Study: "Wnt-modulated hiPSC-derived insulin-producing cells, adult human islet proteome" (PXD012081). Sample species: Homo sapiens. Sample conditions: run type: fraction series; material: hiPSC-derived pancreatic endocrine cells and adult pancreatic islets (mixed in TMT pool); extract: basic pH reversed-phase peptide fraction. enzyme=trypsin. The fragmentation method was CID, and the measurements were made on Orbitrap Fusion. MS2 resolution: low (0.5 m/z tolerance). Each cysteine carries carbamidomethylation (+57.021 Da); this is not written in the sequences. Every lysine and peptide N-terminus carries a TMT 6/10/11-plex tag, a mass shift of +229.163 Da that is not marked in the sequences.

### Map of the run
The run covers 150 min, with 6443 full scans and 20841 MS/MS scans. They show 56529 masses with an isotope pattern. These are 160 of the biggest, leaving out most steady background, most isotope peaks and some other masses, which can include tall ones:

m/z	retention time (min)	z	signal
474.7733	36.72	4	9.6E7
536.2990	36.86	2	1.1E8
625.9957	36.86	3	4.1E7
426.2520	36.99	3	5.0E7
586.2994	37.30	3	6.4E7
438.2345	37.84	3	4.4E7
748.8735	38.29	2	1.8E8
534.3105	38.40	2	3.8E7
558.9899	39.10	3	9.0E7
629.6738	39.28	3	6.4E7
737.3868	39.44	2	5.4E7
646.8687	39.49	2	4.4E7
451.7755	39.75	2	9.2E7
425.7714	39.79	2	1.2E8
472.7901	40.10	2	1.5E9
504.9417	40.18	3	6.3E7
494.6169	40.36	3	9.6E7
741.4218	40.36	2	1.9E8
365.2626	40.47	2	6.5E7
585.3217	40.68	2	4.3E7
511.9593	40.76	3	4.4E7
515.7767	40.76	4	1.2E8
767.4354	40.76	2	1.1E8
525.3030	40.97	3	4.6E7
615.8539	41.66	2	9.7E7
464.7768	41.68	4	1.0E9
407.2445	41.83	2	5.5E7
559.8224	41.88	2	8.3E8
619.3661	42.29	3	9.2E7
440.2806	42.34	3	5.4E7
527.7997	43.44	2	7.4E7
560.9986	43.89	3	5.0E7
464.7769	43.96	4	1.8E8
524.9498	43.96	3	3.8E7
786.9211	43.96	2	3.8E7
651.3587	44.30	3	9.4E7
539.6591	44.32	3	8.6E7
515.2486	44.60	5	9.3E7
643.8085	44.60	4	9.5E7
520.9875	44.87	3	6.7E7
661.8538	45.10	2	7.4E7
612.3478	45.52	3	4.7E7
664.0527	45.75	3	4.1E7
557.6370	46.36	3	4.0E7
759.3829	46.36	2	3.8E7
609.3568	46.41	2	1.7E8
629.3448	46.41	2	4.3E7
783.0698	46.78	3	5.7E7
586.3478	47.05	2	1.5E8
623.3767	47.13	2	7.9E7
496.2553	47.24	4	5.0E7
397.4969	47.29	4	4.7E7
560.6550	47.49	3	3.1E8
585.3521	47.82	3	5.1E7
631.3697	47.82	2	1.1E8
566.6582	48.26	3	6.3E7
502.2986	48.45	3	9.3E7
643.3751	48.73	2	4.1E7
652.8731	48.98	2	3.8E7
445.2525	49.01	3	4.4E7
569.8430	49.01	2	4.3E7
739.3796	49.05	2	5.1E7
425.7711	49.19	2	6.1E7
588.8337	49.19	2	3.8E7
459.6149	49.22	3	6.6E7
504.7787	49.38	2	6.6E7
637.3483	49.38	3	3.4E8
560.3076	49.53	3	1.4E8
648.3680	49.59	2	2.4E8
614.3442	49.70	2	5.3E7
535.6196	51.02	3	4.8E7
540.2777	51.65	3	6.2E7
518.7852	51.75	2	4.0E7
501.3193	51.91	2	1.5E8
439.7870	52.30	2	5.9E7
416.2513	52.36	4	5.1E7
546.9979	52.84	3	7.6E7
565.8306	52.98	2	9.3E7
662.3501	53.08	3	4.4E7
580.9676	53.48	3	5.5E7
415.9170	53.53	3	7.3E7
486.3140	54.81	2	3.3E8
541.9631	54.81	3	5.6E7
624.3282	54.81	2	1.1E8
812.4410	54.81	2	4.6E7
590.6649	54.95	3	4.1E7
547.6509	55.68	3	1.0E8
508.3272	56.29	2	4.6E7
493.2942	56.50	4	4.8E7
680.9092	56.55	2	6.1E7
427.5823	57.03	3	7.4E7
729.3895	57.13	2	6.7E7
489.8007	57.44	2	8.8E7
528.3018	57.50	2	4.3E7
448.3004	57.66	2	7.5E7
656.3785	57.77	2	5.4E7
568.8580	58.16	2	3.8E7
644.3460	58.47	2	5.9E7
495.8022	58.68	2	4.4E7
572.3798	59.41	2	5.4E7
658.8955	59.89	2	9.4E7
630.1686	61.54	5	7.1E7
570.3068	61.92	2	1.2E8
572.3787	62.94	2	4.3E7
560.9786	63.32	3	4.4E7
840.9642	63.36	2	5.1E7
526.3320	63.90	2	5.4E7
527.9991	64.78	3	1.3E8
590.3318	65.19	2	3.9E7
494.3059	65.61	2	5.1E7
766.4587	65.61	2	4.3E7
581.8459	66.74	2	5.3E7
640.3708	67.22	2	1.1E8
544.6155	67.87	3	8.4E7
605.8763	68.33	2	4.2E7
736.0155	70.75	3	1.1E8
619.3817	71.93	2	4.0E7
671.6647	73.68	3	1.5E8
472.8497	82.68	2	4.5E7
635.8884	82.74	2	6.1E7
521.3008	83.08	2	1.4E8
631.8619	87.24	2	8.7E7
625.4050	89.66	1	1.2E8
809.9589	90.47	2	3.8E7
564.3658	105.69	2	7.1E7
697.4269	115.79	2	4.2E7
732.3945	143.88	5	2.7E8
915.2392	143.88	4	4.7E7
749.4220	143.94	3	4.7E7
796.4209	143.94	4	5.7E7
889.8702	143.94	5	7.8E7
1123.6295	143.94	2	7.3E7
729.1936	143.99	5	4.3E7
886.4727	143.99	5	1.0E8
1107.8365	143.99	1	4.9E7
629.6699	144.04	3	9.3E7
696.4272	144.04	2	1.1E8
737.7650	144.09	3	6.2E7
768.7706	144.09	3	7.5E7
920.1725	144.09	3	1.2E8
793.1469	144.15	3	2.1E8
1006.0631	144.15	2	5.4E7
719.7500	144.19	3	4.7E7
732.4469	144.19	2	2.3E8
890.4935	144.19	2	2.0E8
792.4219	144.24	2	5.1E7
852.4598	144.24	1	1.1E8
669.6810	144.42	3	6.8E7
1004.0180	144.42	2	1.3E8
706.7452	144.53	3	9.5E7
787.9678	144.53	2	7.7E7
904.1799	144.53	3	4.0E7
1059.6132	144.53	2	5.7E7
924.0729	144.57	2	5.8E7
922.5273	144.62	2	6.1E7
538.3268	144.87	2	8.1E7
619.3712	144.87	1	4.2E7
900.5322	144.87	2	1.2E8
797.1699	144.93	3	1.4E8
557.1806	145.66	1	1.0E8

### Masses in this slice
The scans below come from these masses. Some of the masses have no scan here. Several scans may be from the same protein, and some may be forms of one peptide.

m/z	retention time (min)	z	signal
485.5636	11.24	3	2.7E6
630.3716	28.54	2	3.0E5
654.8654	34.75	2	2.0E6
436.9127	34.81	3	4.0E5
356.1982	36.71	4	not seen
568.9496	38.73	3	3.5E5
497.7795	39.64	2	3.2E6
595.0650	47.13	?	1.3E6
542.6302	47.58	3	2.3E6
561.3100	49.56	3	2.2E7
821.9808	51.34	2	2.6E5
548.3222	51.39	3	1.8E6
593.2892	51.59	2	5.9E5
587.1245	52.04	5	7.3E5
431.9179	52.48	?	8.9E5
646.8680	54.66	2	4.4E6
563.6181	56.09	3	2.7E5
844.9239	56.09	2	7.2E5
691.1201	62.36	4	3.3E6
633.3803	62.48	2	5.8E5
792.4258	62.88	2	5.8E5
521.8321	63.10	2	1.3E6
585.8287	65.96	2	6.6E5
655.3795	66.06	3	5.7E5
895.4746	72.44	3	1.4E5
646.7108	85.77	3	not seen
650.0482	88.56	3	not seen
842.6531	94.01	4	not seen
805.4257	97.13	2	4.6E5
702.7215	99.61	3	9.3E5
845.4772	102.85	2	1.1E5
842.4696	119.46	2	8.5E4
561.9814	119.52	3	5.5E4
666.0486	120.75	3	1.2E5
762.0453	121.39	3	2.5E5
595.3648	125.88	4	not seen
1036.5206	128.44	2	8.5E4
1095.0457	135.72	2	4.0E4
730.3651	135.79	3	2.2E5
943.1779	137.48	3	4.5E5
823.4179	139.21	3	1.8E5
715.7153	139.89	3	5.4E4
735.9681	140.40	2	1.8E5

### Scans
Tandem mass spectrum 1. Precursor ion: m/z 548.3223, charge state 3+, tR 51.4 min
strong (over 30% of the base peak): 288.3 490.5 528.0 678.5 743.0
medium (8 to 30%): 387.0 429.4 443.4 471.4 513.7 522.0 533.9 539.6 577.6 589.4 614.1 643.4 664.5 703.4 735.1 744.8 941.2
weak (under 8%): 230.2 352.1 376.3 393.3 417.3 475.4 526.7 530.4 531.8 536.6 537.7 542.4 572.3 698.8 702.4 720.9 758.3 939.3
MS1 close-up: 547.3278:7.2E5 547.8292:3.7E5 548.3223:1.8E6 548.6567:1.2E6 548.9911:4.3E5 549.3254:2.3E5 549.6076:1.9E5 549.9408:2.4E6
Ions assigned:
ion	m/z
b8++	528.0
y2+	490.5
b9++	577.6
b7++ or y6-H2O++	471.4
y3+	589.4
b2+	429.4
prec-H2O+++	542.4
y4+	702.4
y1+	376.3
y3-NH3+	572.3
Suggested sequence: AQPASQEIVNK (99%)

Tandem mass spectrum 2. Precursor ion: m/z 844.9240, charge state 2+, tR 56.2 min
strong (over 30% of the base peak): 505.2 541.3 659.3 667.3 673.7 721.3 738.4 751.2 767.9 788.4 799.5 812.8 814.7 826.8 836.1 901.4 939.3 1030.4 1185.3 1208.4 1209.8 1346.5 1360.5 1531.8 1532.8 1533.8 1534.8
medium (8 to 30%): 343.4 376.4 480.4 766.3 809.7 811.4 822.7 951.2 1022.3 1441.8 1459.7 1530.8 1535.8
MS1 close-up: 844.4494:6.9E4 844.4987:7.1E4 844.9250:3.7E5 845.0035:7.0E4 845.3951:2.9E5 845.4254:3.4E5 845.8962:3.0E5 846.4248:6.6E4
Ions assigned:
ion	m/z
prec-H2O++	836.1
y9+	1360.5
b5+	788.4
y5+	901.4
y6+	1030.4
y3+	667.3
b4+	659.3
y4+	738.4
b6+	951.2
b7+	1022.3
y1+	376.4
Suggested sequence: VSNEEYACMK (99%)

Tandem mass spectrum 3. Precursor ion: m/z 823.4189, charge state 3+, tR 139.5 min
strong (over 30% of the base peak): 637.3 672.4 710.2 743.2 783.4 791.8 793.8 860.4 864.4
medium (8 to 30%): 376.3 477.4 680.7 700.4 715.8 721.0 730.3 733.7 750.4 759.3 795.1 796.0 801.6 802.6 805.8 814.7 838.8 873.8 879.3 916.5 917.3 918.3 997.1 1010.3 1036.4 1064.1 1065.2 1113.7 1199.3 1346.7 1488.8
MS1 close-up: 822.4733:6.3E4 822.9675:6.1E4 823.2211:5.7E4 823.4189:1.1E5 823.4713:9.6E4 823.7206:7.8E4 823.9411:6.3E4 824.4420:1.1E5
Ions assigned:
ion	m/z
b12++	860.4
y3+	637.3
b13++	916.5
b10++	730.3
b10-H2O++	721.0
y9++ or b9++	680.7
y4+	750.4
y6+	1010.3
y1+	376.3
y5+	879.3
y2+	477.4
Suggested sequence: IRDTFCSYSVMELCTK (99%)

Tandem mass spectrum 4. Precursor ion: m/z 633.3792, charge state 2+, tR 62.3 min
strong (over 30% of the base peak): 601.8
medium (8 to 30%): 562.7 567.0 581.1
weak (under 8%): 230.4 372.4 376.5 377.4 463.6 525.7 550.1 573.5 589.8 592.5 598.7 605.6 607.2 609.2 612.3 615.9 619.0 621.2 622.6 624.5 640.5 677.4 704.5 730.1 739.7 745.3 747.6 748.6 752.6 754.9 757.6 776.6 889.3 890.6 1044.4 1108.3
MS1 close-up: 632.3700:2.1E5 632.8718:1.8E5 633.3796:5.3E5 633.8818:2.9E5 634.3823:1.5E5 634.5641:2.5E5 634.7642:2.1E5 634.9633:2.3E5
Ions assigned:
ion	m/z
y3+	562.7
b4+	704.5
y1+	376.5
b3+	589.8
y5+	776.6
prec-H2O++	624.5
y2+	463.6
Suggested sequence: M[Oxidation]IVDVSK (90%)

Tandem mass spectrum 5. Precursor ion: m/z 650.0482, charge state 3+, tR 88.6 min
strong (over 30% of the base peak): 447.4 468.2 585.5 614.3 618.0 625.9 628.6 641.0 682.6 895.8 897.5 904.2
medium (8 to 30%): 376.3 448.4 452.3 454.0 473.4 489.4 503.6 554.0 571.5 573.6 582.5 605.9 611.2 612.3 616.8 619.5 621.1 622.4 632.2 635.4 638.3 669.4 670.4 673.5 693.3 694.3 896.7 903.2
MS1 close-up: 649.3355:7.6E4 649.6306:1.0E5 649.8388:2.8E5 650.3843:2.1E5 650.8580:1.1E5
Ions assigned:
ion	m/z
b8++	625.9
b9++	682.6
y5+	585.5
b4++	468.2
y12++ or b8-H2O++	616.8
b5++	503.6
b7++	582.5
b6++	554.0
y11++ or b7-H2O++	573.6
Suggested sequence: KESMATGSIPITVR (99%)

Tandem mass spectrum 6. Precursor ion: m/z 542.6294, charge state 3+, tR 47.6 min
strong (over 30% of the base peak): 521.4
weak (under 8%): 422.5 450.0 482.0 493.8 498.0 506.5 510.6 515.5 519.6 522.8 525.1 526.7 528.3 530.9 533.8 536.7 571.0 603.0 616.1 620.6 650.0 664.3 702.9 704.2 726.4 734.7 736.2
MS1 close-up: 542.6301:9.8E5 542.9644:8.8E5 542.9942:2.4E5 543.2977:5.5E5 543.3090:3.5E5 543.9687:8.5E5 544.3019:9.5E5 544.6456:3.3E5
Ions assigned:
ion	m/z
b4++	482.0
y5+	664.3
Suggested sequence: KLM[Oxidation]DLECSR (90%)

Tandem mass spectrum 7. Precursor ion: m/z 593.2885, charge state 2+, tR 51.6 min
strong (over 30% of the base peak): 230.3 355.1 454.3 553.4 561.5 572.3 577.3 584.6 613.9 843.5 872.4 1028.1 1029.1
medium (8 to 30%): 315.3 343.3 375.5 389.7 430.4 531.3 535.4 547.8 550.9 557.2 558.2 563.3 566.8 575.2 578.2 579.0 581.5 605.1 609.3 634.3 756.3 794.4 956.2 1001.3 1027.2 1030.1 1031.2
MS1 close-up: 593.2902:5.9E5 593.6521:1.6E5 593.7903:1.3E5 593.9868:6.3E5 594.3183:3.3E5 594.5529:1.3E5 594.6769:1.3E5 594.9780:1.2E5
Ions assigned:
ion	m/z
y7+	843.5
prec-H2O++	584.6
b3+	577.3
b1+	343.3
b5+	794.4
b2+	430.4
y6+	756.3
a1+	315.3
b4+	634.3
y5+	609.3
Suggested sequence: ISFGCCGR (99%)

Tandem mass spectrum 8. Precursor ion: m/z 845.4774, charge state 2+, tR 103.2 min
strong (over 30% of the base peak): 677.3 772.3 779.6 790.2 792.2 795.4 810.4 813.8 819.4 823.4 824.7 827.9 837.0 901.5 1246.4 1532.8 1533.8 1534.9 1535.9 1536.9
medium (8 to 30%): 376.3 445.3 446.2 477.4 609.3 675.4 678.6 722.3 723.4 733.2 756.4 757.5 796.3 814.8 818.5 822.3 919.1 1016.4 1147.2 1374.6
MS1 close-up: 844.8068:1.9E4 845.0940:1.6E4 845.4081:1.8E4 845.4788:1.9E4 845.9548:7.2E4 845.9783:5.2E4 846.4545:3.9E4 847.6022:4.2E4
Ions assigned:
ion	m/z
y4+	677.3
y2+	477.4
b4+	722.3
b3+	609.3
y1+	376.3
Suggested sequence: SEYLQYSLTK (99%)

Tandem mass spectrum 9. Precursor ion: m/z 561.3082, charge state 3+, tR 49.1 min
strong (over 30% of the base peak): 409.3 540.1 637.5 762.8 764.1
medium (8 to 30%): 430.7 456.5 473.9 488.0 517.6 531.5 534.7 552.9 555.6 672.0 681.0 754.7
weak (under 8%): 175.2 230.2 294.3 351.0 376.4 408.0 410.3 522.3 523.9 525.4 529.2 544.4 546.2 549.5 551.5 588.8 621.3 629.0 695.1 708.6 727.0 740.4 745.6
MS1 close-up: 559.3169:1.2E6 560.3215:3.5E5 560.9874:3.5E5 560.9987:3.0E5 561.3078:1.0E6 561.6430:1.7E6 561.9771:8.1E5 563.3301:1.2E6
Ions assigned:
ion	m/z
b7++	637.5
y3+	409.3
b5++	531.5
b8++	681.0
b9++	754.7
prec-H2O+++	555.6
b8-H2O++	672.0
b4++	488.0
b3++	408.0
y3+ M+1	410.3
b2++	351.0
y5+	621.3
b1++	294.3
y1+	175.2
Suggested sequence: KLNCSPDSFR (99%)

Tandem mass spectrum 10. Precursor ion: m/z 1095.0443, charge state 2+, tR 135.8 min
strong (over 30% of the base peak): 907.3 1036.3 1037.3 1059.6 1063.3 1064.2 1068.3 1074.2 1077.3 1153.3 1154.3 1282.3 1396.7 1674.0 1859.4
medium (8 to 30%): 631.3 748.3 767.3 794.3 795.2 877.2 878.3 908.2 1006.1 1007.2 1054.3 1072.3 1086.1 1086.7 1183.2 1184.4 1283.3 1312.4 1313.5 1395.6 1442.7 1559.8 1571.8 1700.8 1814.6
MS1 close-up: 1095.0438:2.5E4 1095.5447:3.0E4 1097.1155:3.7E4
Ions assigned:
ion	m/z
b6+	1036.3
y7+	1153.3
b6+ M+1	1037.3
y8+	1282.3
b5+	907.3
b4+	794.3
y9+	1395.6
y8+ M+1	1283.3
b7+	1183.2
y6+	1006.1
b3+	631.3
b8+	1312.4
y4+	748.3
y5+	877.2
b8+ M+1	1313.5
prec-NH3++	1086.7
b7+ M+1	1184.4
prec-H2O++	1086.1
Suggested sequence: TWNYLEFEEEENK (99%)

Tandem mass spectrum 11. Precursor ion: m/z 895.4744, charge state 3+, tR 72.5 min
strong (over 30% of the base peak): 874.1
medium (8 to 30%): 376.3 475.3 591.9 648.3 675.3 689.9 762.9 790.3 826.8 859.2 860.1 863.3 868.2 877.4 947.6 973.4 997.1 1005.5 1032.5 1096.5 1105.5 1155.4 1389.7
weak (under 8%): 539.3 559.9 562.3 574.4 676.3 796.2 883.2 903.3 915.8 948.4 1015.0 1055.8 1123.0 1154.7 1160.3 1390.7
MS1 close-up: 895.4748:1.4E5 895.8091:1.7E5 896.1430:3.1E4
Ions assigned: -
Suggested sequence: not identified

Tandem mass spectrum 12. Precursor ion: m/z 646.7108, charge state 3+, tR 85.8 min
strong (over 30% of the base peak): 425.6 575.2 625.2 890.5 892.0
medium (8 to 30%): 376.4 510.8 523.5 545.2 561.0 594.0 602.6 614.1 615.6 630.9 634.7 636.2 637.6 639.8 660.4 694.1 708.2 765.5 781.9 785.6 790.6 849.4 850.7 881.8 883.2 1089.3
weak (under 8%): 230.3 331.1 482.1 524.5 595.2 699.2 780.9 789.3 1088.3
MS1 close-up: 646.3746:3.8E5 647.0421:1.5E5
Ions assigned: -
Suggested sequence: no reliable match

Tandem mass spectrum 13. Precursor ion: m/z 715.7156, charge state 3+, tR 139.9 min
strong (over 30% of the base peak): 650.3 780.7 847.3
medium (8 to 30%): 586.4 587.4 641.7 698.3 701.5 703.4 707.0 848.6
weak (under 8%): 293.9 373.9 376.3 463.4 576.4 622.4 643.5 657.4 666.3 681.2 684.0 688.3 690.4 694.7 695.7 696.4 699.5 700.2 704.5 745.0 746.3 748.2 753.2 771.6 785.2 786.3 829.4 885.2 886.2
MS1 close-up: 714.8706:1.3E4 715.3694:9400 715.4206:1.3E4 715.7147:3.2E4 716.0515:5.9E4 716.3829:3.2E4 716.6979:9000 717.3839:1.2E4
Ions assigned:
ion	m/z
y9++	650.3
b5+	847.3
b11++	780.7
y3+	586.4
y3+ M+1	587.4
y1+	376.3
y4+	746.3
b9++	643.5
Suggested sequence: IEEFVPPDENCPLK (90%)

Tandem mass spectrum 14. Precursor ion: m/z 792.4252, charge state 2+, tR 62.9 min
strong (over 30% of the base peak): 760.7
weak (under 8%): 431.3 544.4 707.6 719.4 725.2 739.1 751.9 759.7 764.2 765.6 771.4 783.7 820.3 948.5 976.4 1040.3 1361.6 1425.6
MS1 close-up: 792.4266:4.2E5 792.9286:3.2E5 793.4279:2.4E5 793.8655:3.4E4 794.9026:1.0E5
Ions assigned:
ion	m/z
b4+	707.6
prec-H2O++	783.7
b6+	948.5
Suggested sequence: NSLYLQM[Oxidation]NSLR (80%); else NTVYLQM[Oxidation]NSLR (10%)
More than one sequence is compatible with the scan.

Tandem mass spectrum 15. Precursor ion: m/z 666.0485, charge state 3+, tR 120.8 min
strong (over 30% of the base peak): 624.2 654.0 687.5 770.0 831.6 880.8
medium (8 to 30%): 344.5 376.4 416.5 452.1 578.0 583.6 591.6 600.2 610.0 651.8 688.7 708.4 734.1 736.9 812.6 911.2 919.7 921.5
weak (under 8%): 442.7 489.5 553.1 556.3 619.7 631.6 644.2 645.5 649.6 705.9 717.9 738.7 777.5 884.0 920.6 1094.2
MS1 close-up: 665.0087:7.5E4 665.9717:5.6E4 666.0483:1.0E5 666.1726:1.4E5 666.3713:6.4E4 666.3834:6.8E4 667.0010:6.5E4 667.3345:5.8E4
Ions assigned:
ion	m/z
y5++	452.1
y3+	645.5
y12+++	556.3
a3+	489.5
b5+	777.5
Suggested sequence: TVSFIMADEQLKR (90%)

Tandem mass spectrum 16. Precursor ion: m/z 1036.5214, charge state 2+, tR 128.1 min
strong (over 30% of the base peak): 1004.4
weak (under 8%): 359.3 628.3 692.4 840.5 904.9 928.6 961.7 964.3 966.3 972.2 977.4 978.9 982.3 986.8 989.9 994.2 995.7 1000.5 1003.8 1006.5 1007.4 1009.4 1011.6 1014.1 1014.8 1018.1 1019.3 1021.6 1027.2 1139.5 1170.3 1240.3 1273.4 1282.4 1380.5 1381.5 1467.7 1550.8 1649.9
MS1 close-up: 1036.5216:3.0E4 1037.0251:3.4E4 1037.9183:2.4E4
Ions assigned:
ion	m/z
y13+	1380.5
y14+	1467.7
y13+ M+1	1381.5
Suggested sequence: EVM[Oxidation]SPLQAMSSYTVAGR (90%)

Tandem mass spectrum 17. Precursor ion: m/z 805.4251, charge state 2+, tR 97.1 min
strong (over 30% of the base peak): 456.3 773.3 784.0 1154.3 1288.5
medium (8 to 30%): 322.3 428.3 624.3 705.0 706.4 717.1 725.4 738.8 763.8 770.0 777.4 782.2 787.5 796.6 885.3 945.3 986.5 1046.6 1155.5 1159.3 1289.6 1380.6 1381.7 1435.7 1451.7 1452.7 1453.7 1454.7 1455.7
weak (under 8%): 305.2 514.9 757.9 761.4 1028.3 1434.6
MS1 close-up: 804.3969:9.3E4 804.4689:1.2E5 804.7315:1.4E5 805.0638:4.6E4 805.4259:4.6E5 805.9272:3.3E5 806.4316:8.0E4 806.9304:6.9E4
Ions assigned:
ion	m/z
y10+	1154.3
b2+	456.3
b10+	1288.5
y2+	322.3
prec-H2O++	796.6
y10+ M+1	1155.5
a2+	428.3
b8+	1046.6
b11+	1435.7
b10+ M+1	1289.6
b6+	782.2
b7+	945.3
y8+	986.5
b5+	725.4
b4+	624.3
y7+	885.3
b8-H2O+	1028.3
y2-NH3+	305.2
Suggested sequence: PEPATGYTLEFR (99%)

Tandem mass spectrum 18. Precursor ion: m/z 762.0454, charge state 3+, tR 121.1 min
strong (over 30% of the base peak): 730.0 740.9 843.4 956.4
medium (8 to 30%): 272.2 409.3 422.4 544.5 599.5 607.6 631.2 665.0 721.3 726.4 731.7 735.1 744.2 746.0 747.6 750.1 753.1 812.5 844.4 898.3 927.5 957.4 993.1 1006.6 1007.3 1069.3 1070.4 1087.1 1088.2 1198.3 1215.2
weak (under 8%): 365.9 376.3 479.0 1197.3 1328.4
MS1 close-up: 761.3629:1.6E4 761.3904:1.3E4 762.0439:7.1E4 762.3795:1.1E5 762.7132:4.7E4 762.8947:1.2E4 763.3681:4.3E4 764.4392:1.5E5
Ions assigned:
ion	m/z
b4+	730.0
b5+	843.4
b6+	956.4
y8+	1087.1
b14++	1007.3
b3+	631.2
y7+	927.5
b7+ or y8-H2O+	1069.3
y9+	1215.2
y11++	721.3
y10++	665.0
y3+	409.3
y8+ M+1	1088.2
y2+	272.2
y9-NH3+	1198.3
b6+ M+1	957.4
y8++	544.5
b5+ M+1	844.4
y9-H2O+	1197.3
y10+	1328.4
b6++	479.0
b4++	365.9
Suggested sequence: CLQVLLLQCDCQDHPR (99%)

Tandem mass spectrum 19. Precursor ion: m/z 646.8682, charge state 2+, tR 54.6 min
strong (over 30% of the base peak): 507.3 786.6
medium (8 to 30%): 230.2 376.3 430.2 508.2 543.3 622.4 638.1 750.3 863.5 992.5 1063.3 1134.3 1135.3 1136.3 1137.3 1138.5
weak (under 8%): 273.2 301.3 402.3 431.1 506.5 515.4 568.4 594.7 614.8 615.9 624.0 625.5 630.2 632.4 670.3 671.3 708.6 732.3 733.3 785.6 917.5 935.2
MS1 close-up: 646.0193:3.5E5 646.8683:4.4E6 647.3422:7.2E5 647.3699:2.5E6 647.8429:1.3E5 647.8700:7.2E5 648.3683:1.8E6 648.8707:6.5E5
Ions assigned:
ion	m/z
b5+	786.6
y2+	507.3
b2+	430.2
y5+	863.5
prec-H2O++	638.1
y4+	750.3
b3+	543.3
y6+	992.5
y3+	622.4
y2+ M+1	508.2
y1+	376.3
b4+	671.3
b6+	917.5
b1+	301.3
a2+	402.3
a1+	273.2
b2+ M+1	431.1
a3+	515.4
y4-NH3+	733.3
Suggested sequence: AEIQDMK (99%)

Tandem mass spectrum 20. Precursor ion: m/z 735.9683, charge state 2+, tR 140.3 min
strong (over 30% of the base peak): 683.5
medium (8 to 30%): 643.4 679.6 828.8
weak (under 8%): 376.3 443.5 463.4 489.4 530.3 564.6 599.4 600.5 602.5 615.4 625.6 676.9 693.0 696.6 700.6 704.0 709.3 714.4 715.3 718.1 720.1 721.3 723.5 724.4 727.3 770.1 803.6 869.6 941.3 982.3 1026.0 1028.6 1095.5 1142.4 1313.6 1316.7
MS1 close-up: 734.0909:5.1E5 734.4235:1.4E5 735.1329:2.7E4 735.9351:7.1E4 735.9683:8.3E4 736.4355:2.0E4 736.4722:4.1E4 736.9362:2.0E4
Ions assigned:
ion	m/z
y5+	828.8
b4+	643.4
b3+	530.3
a4+	615.4
y1+	376.3
b6+	869.6
b5-NH3+	723.5
y3+	602.5
y4-NH3+	714.4
b4-H2O+	625.6
y2+	489.4
Suggested sequence: VNSLPEILK (99%)

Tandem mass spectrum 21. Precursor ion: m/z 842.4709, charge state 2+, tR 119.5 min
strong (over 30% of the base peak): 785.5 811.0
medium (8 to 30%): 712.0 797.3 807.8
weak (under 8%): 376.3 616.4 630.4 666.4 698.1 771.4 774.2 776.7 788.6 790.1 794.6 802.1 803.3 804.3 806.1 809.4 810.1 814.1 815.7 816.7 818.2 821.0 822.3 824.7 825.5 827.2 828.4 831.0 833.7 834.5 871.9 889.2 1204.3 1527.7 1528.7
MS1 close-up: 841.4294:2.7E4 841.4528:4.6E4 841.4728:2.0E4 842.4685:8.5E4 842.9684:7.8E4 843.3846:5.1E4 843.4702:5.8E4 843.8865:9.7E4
Ions assigned:
ion	m/z
prec-H2O++	833.7
y1+	376.3
Suggested sequence: WYNLM[Oxidation]IQNK (90%)

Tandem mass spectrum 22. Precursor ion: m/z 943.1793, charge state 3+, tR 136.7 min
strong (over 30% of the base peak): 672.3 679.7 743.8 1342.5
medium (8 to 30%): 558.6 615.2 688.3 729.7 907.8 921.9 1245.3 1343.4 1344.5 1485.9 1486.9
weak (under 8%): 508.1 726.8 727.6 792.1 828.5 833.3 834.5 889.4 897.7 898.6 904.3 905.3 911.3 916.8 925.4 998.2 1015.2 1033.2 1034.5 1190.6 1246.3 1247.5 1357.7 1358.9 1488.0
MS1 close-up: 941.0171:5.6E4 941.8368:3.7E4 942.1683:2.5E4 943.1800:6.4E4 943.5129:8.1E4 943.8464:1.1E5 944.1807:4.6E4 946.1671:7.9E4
Ions assigned:
ion	m/z
b8++	743.8
y13++ or y6-NH3+	672.3
b7++	679.7
y13+	1342.5
y13+ M+1	1343.4
b8+	1485.9
b8+ M+1	1486.9
b5++	558.6
y17++	907.8
y12+	1245.3
y12+ M+1	1246.3
y8+	833.3
y9+	904.3
b7+	1357.7
b7+ M+1	1358.9
y10+	1033.2
b13++	998.2
b18++	1190.6
b3+	828.5
y14-H2O++	726.8
y9+ M+1	905.3
Suggested sequence: KQIWTLEQPPDEAGSAAVCLR (99%)

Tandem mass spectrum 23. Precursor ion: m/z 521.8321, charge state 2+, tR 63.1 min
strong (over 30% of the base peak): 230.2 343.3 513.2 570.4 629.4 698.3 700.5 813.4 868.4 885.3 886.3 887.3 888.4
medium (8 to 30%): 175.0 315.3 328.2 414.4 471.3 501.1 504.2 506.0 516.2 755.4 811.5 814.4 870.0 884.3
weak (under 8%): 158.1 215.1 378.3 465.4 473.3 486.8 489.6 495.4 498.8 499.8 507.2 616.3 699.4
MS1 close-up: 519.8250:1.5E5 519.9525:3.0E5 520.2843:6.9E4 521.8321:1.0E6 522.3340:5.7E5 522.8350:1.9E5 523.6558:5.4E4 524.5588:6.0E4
Ions assigned:
ion	m/z
y7+	700.5
prec-H2O++	513.2
b5+	698.3
b1+	343.3
b7+	868.4
b4+	570.4
y6+	629.4
b2+	414.4
b6+	811.5
b3+	471.3
a1+ or y6++	315.3
y1+	175.0
y3-NH3+	328.2
y2-NH3+	215.1
b5+ M+1	699.4
y1-NH3+	158.1
y4+	473.3
Suggested sequence: LAGVQLGR (99%)

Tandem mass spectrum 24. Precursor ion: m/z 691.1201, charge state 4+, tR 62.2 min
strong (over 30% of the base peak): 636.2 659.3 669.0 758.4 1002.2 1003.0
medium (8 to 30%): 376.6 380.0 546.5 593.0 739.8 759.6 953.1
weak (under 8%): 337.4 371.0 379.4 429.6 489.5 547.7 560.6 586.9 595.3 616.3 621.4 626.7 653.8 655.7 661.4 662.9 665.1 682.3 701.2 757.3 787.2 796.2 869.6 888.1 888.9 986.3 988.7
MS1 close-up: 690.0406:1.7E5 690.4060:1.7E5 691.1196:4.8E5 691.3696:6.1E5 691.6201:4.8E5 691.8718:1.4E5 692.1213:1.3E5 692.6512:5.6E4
Ions assigned:
ion	m/z
b13+++	669.0
y10++	659.3
y5+	758.4
b11+++	593.0
y5++	380.0
b15+++	739.8
b12++	953.1
y3+	546.5
y1+	376.6
Suggested sequence: RDCAVKPCQSDEVPDGIK (99%)

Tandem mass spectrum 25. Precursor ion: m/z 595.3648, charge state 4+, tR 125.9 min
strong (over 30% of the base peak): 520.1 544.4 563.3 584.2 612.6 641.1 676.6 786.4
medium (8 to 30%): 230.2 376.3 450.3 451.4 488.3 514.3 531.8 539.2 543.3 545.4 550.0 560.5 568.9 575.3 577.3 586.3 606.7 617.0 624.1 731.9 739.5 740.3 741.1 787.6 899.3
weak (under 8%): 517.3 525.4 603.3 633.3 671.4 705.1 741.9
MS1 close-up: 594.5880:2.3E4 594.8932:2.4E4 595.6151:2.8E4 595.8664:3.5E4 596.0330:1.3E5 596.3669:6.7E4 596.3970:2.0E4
Ions assigned:
ion	m/z
b12+++ or y12+++	612.6
y3+	544.4
y5++	520.1
y8++	676.6
y6++	584.2
b5+	786.4
y7++	641.1
b8++	550.0
y4++ or y8+++	451.4
y9++	740.3
y10+++	531.8
y1+	376.3
b11++	739.5
b3+	543.3
b6+	899.3
y3+ M+1	545.4
b7++	514.3
b3-H2O+	525.4
b4+	671.4
Suggested sequence: LTVQDIQALEHKPAK (99%)

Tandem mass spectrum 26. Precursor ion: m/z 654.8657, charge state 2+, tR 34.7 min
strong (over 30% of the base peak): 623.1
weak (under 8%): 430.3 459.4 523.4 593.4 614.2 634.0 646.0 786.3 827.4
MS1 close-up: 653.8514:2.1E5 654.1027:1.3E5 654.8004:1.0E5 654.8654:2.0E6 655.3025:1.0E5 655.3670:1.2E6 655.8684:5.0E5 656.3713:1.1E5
Relative to scan 19, this peptide measures about 15.99 Da heavier. Shared peaks include scan 19's b2+ and b5+. Moved by the same mass: scan 19's y2+ to 523.4.
Ions assigned:
ion	m/z
b5+	786.3
y2+	523.4
prec-H2O++	646.0
b2+	430.3
Suggested sequence: AEIQDM[Oxidation]K (90%)

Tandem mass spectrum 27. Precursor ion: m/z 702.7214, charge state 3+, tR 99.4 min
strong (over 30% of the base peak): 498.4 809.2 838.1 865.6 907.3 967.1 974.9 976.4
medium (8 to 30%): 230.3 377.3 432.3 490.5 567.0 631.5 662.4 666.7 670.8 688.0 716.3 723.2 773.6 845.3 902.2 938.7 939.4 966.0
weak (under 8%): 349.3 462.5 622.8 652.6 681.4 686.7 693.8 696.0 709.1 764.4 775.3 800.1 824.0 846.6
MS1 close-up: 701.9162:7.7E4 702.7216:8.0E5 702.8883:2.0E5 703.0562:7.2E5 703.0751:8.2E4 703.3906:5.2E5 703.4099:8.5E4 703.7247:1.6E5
Ions assigned:
ion	m/z
y11++	809.2
b10++	838.1
y12++	865.6
b2+	490.5
b7++	666.7
y7++	567.0
y8++	631.5
b1+	377.3
b11++	902.2
b8++	723.2
b5+	845.3
y3+	432.3
b9++	773.6
b4+	716.3
y5+	662.4
a2+	462.5
a1+	349.3
y11-H2O++	800.1
y9++	696.0
y6+	775.3
Suggested sequence: FLPEEEKLTEQER (99%)

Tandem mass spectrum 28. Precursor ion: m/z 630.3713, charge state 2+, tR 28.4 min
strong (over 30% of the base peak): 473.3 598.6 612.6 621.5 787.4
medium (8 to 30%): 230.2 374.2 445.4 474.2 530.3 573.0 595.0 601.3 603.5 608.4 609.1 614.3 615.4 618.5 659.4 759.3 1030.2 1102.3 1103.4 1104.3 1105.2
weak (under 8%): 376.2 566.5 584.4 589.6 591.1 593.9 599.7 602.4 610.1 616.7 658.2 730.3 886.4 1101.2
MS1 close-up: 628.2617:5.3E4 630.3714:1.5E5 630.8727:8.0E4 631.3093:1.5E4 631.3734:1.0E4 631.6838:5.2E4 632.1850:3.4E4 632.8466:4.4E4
Ions assigned:
ion	m/z
y2+ or b2+	473.3
y5+ or b5+	787.4
prec-H2O++	621.5
b4+	659.4
y3+	601.3
a2+	445.4
y3+ M+1	602.4
y1+	376.2
y3-NH3+	584.4
Suggested sequence: ENVSQPK (55%); else another sequence or form (45%)

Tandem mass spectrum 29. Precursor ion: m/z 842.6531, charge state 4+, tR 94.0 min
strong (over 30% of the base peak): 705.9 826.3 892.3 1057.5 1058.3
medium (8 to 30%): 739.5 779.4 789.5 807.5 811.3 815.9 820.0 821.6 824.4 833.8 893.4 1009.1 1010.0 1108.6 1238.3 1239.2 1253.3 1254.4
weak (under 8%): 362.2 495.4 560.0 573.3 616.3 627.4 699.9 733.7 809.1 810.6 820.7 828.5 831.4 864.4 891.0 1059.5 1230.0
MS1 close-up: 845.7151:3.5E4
Ions assigned:
ion	m/z
y16+++	705.9
y16++	1058.3
y19+++	826.3
b6+	892.3
b6+ M+1	893.4
b5+	779.4
y19++	1238.3
y17+++	739.5
b9+	1253.3
y17++	1108.6
y15++	1009.1
b9+ M+1	1254.4
b13++	811.3
y11++	809.1
Suggested sequence: GTDIYLPYTPPSSESCHDGYQHQEK (90%)

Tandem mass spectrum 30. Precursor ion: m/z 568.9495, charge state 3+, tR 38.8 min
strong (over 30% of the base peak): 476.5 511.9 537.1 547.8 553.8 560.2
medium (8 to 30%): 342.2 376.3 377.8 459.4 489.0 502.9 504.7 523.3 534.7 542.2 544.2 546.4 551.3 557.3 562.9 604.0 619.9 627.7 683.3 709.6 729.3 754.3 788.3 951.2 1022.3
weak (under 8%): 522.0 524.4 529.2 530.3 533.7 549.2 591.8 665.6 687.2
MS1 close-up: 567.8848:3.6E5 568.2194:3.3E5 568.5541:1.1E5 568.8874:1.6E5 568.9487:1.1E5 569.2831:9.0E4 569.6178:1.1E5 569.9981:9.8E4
Compared with scan 2, this peptide measures about 15.99 Da heavier. The peaks in common include scan 2's b5+, b6+, b7+ and y1+. Moved by the same mass: that scan's y3+ to 683.3, y4+ to 754.3.
Ions assigned:
ion	m/z
b6++	476.5
b7++	511.9
y1+	376.3
y2+	523.3
y4++	377.8
b5+	788.3
y3+	683.3
y5++	459.4
y3++	342.2
b7+	1022.3
b6+	951.2
prec-H2O+++	562.9
y4+	754.3
b7-H2O++	502.9
b3+	530.3
b8++	591.8
y2+ M+1	524.4
b9++	665.6
Suggested sequence: VSNEEYACM[Oxidation]K (99%)

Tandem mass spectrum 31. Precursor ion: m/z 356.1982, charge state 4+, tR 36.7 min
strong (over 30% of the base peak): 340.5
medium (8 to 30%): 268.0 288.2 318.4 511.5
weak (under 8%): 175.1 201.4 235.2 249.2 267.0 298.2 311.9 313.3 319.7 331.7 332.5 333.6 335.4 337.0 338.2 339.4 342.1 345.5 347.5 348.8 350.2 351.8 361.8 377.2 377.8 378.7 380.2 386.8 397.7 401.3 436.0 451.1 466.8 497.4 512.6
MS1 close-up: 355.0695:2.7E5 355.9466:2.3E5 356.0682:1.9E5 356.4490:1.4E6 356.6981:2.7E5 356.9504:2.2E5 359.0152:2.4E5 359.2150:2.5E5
Ions assigned:
ion	m/z
b6++	511.5
y5++	318.4
y2+	288.2
y3+	401.3
b1+	377.2
y1+	175.1
Suggested sequence: M[Oxidation]LCHPHIIR (99%)

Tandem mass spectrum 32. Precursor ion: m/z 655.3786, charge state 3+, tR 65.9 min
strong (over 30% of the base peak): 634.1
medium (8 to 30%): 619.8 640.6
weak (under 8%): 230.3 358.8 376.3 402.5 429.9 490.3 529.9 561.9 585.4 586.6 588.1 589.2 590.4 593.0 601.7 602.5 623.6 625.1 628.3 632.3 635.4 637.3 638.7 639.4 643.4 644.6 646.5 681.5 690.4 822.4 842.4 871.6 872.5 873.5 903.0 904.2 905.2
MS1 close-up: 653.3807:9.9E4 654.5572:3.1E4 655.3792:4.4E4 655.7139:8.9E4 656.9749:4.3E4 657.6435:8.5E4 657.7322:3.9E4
Relative to scan 5, the neutral mass is about 15.99 Da heavier. The peaks in common include scan 5's y5+. Shifted by that mass, divided by the ion's charge: scan 5's b8++ to 634.1, b9++ to 690.4.
Ions assigned:
ion	m/z
b8++	634.1
y5+	585.4
b9++	690.4
y5+ M+1	586.6
Suggested sequence: KESM[Oxidation]ATGSIPITVR (85%); else another sequence or form (15%)

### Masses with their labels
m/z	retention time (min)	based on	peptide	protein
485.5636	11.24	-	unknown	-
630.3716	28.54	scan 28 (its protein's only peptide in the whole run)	ENVSQPK (uncertain)	KIF20B, if the peptide is right (rests on one peptide)
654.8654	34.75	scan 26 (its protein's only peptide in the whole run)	AEIQDM[Oxidation]K	GET1 (rests on one peptide)
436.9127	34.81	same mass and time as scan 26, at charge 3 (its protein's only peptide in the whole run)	AEIQDM[Oxidation]K	GET1 (rests on one peptide)
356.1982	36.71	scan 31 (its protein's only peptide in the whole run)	M[Oxidation]LCHPHIIR	SIK3 (rests on one peptide)
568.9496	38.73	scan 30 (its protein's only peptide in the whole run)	VSNEEYACM[Oxidation]K	NR6A1 (rests on one peptide)
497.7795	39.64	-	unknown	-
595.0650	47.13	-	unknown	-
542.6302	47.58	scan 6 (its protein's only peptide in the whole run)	KLM[Oxidation]DLECSR	EXOC3 (rests on one peptide)
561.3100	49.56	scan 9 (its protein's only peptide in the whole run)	KLNCSPDSFR	SEC24B (rests on one peptide)
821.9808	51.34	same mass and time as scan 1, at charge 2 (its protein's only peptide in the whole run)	AQPASQEIVNK	ZNF654 (rests on one peptide)
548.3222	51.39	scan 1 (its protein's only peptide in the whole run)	AQPASQEIVNK	ZNF654 (rests on one peptide)
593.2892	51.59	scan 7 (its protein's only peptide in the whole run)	ISFGCCGR	SPPL3 (rests on one peptide)
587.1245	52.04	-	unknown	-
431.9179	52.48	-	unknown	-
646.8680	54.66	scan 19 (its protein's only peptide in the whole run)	AEIQDMK	GET1 (rests on one peptide)
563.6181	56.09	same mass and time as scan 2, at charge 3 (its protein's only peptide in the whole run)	VSNEEYACMK	NR6A1 (rests on one peptide)
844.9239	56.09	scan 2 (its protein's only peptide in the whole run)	VSNEEYACMK	NR6A1 (rests on one peptide)
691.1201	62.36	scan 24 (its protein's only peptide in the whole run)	RDCAVKPCQSDEVPDGIK	ERO1A (rests on one peptide)
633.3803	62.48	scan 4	M[Oxidation]IVDVSK	DIP2B
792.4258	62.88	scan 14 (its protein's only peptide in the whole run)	NSLYLQM[Oxidation]NSLR (uncertain)	IGHV3-43D (or a close relative), if the peptide is right (rests on one peptide)
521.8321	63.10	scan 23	LAGVQLGR	PEX12
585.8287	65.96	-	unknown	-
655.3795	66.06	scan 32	KESM[Oxidation]ATGSIPITVR	MCM2
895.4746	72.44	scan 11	unknown	-
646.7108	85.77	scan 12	unknown	-
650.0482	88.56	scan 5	KESMATGSIPITVR	MCM2
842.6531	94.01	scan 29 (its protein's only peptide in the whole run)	GTDIYLPYTPPSSESCHDGYQHQEK	QSER1 (rests on one peptide)
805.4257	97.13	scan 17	PEPATGYTLEFR	FSCN1
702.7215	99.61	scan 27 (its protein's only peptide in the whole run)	FLPEEEKLTEQER	KIFBP (rests on one peptide)
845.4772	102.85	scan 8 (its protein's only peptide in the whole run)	SEYLQYSLTK	MTERF4 (rests on one peptide)
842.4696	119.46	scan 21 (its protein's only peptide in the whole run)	WYNLM[Oxidation]IQNK	ALDH5A1 (rests on one peptide)
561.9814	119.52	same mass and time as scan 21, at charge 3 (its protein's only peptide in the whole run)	WYNLM[Oxidation]IQNK	ALDH5A1 (rests on one peptide)
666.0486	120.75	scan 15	TVSFIMADEQLKR	TTI1
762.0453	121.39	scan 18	CLQVLLLQCDCQDHPR	TTI1
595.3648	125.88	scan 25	LTVQDIQALEHKPAK	PEX12
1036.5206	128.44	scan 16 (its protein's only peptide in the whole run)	EVM[Oxidation]SPLQAMSSYTVAGR	NLN (rests on one peptide)
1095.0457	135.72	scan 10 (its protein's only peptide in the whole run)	TWNYLEFEEEENK	GLMN (rests on one peptide)
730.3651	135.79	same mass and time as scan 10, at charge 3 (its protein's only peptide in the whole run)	TWNYLEFEEEENK	GLMN (rests on one peptide)
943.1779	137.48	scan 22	KQIWTLEQPPDEAGSAAVCLR	FSCN1
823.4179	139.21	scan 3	IRDTFCSYSVMELCTK	DIP2B
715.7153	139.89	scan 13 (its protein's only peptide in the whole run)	IEEFVPPDENCPLK	RECQL5 (rests on one peptide)
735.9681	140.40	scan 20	VNSLPEILK	SACS

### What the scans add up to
- Scans 3 and 4: 2 peptides of Disco-interacting protein 2 homolog B (DIP2B, Q9P265). These scans cover residues 1093-1099 and 1245-1260 of its 1576 residues.
- Scans 15 and 18: 2 peptides of TELO2-interacting protein 1 homolog (TTI1, O43156). These scans cover residues 177-192 and 242-254 of its 1089 residues.
- Scans 17 and 22: 2 peptides of Fascin (FSCN1, Q16658). These scans cover residues 43-63 and 206-217 of its 493 residues.
- Scans 23 and 25: 2 peptides of Peroxisome assembly protein 12 (PEX12, O00623). These scans cover residues 195-217 of its 359 residues.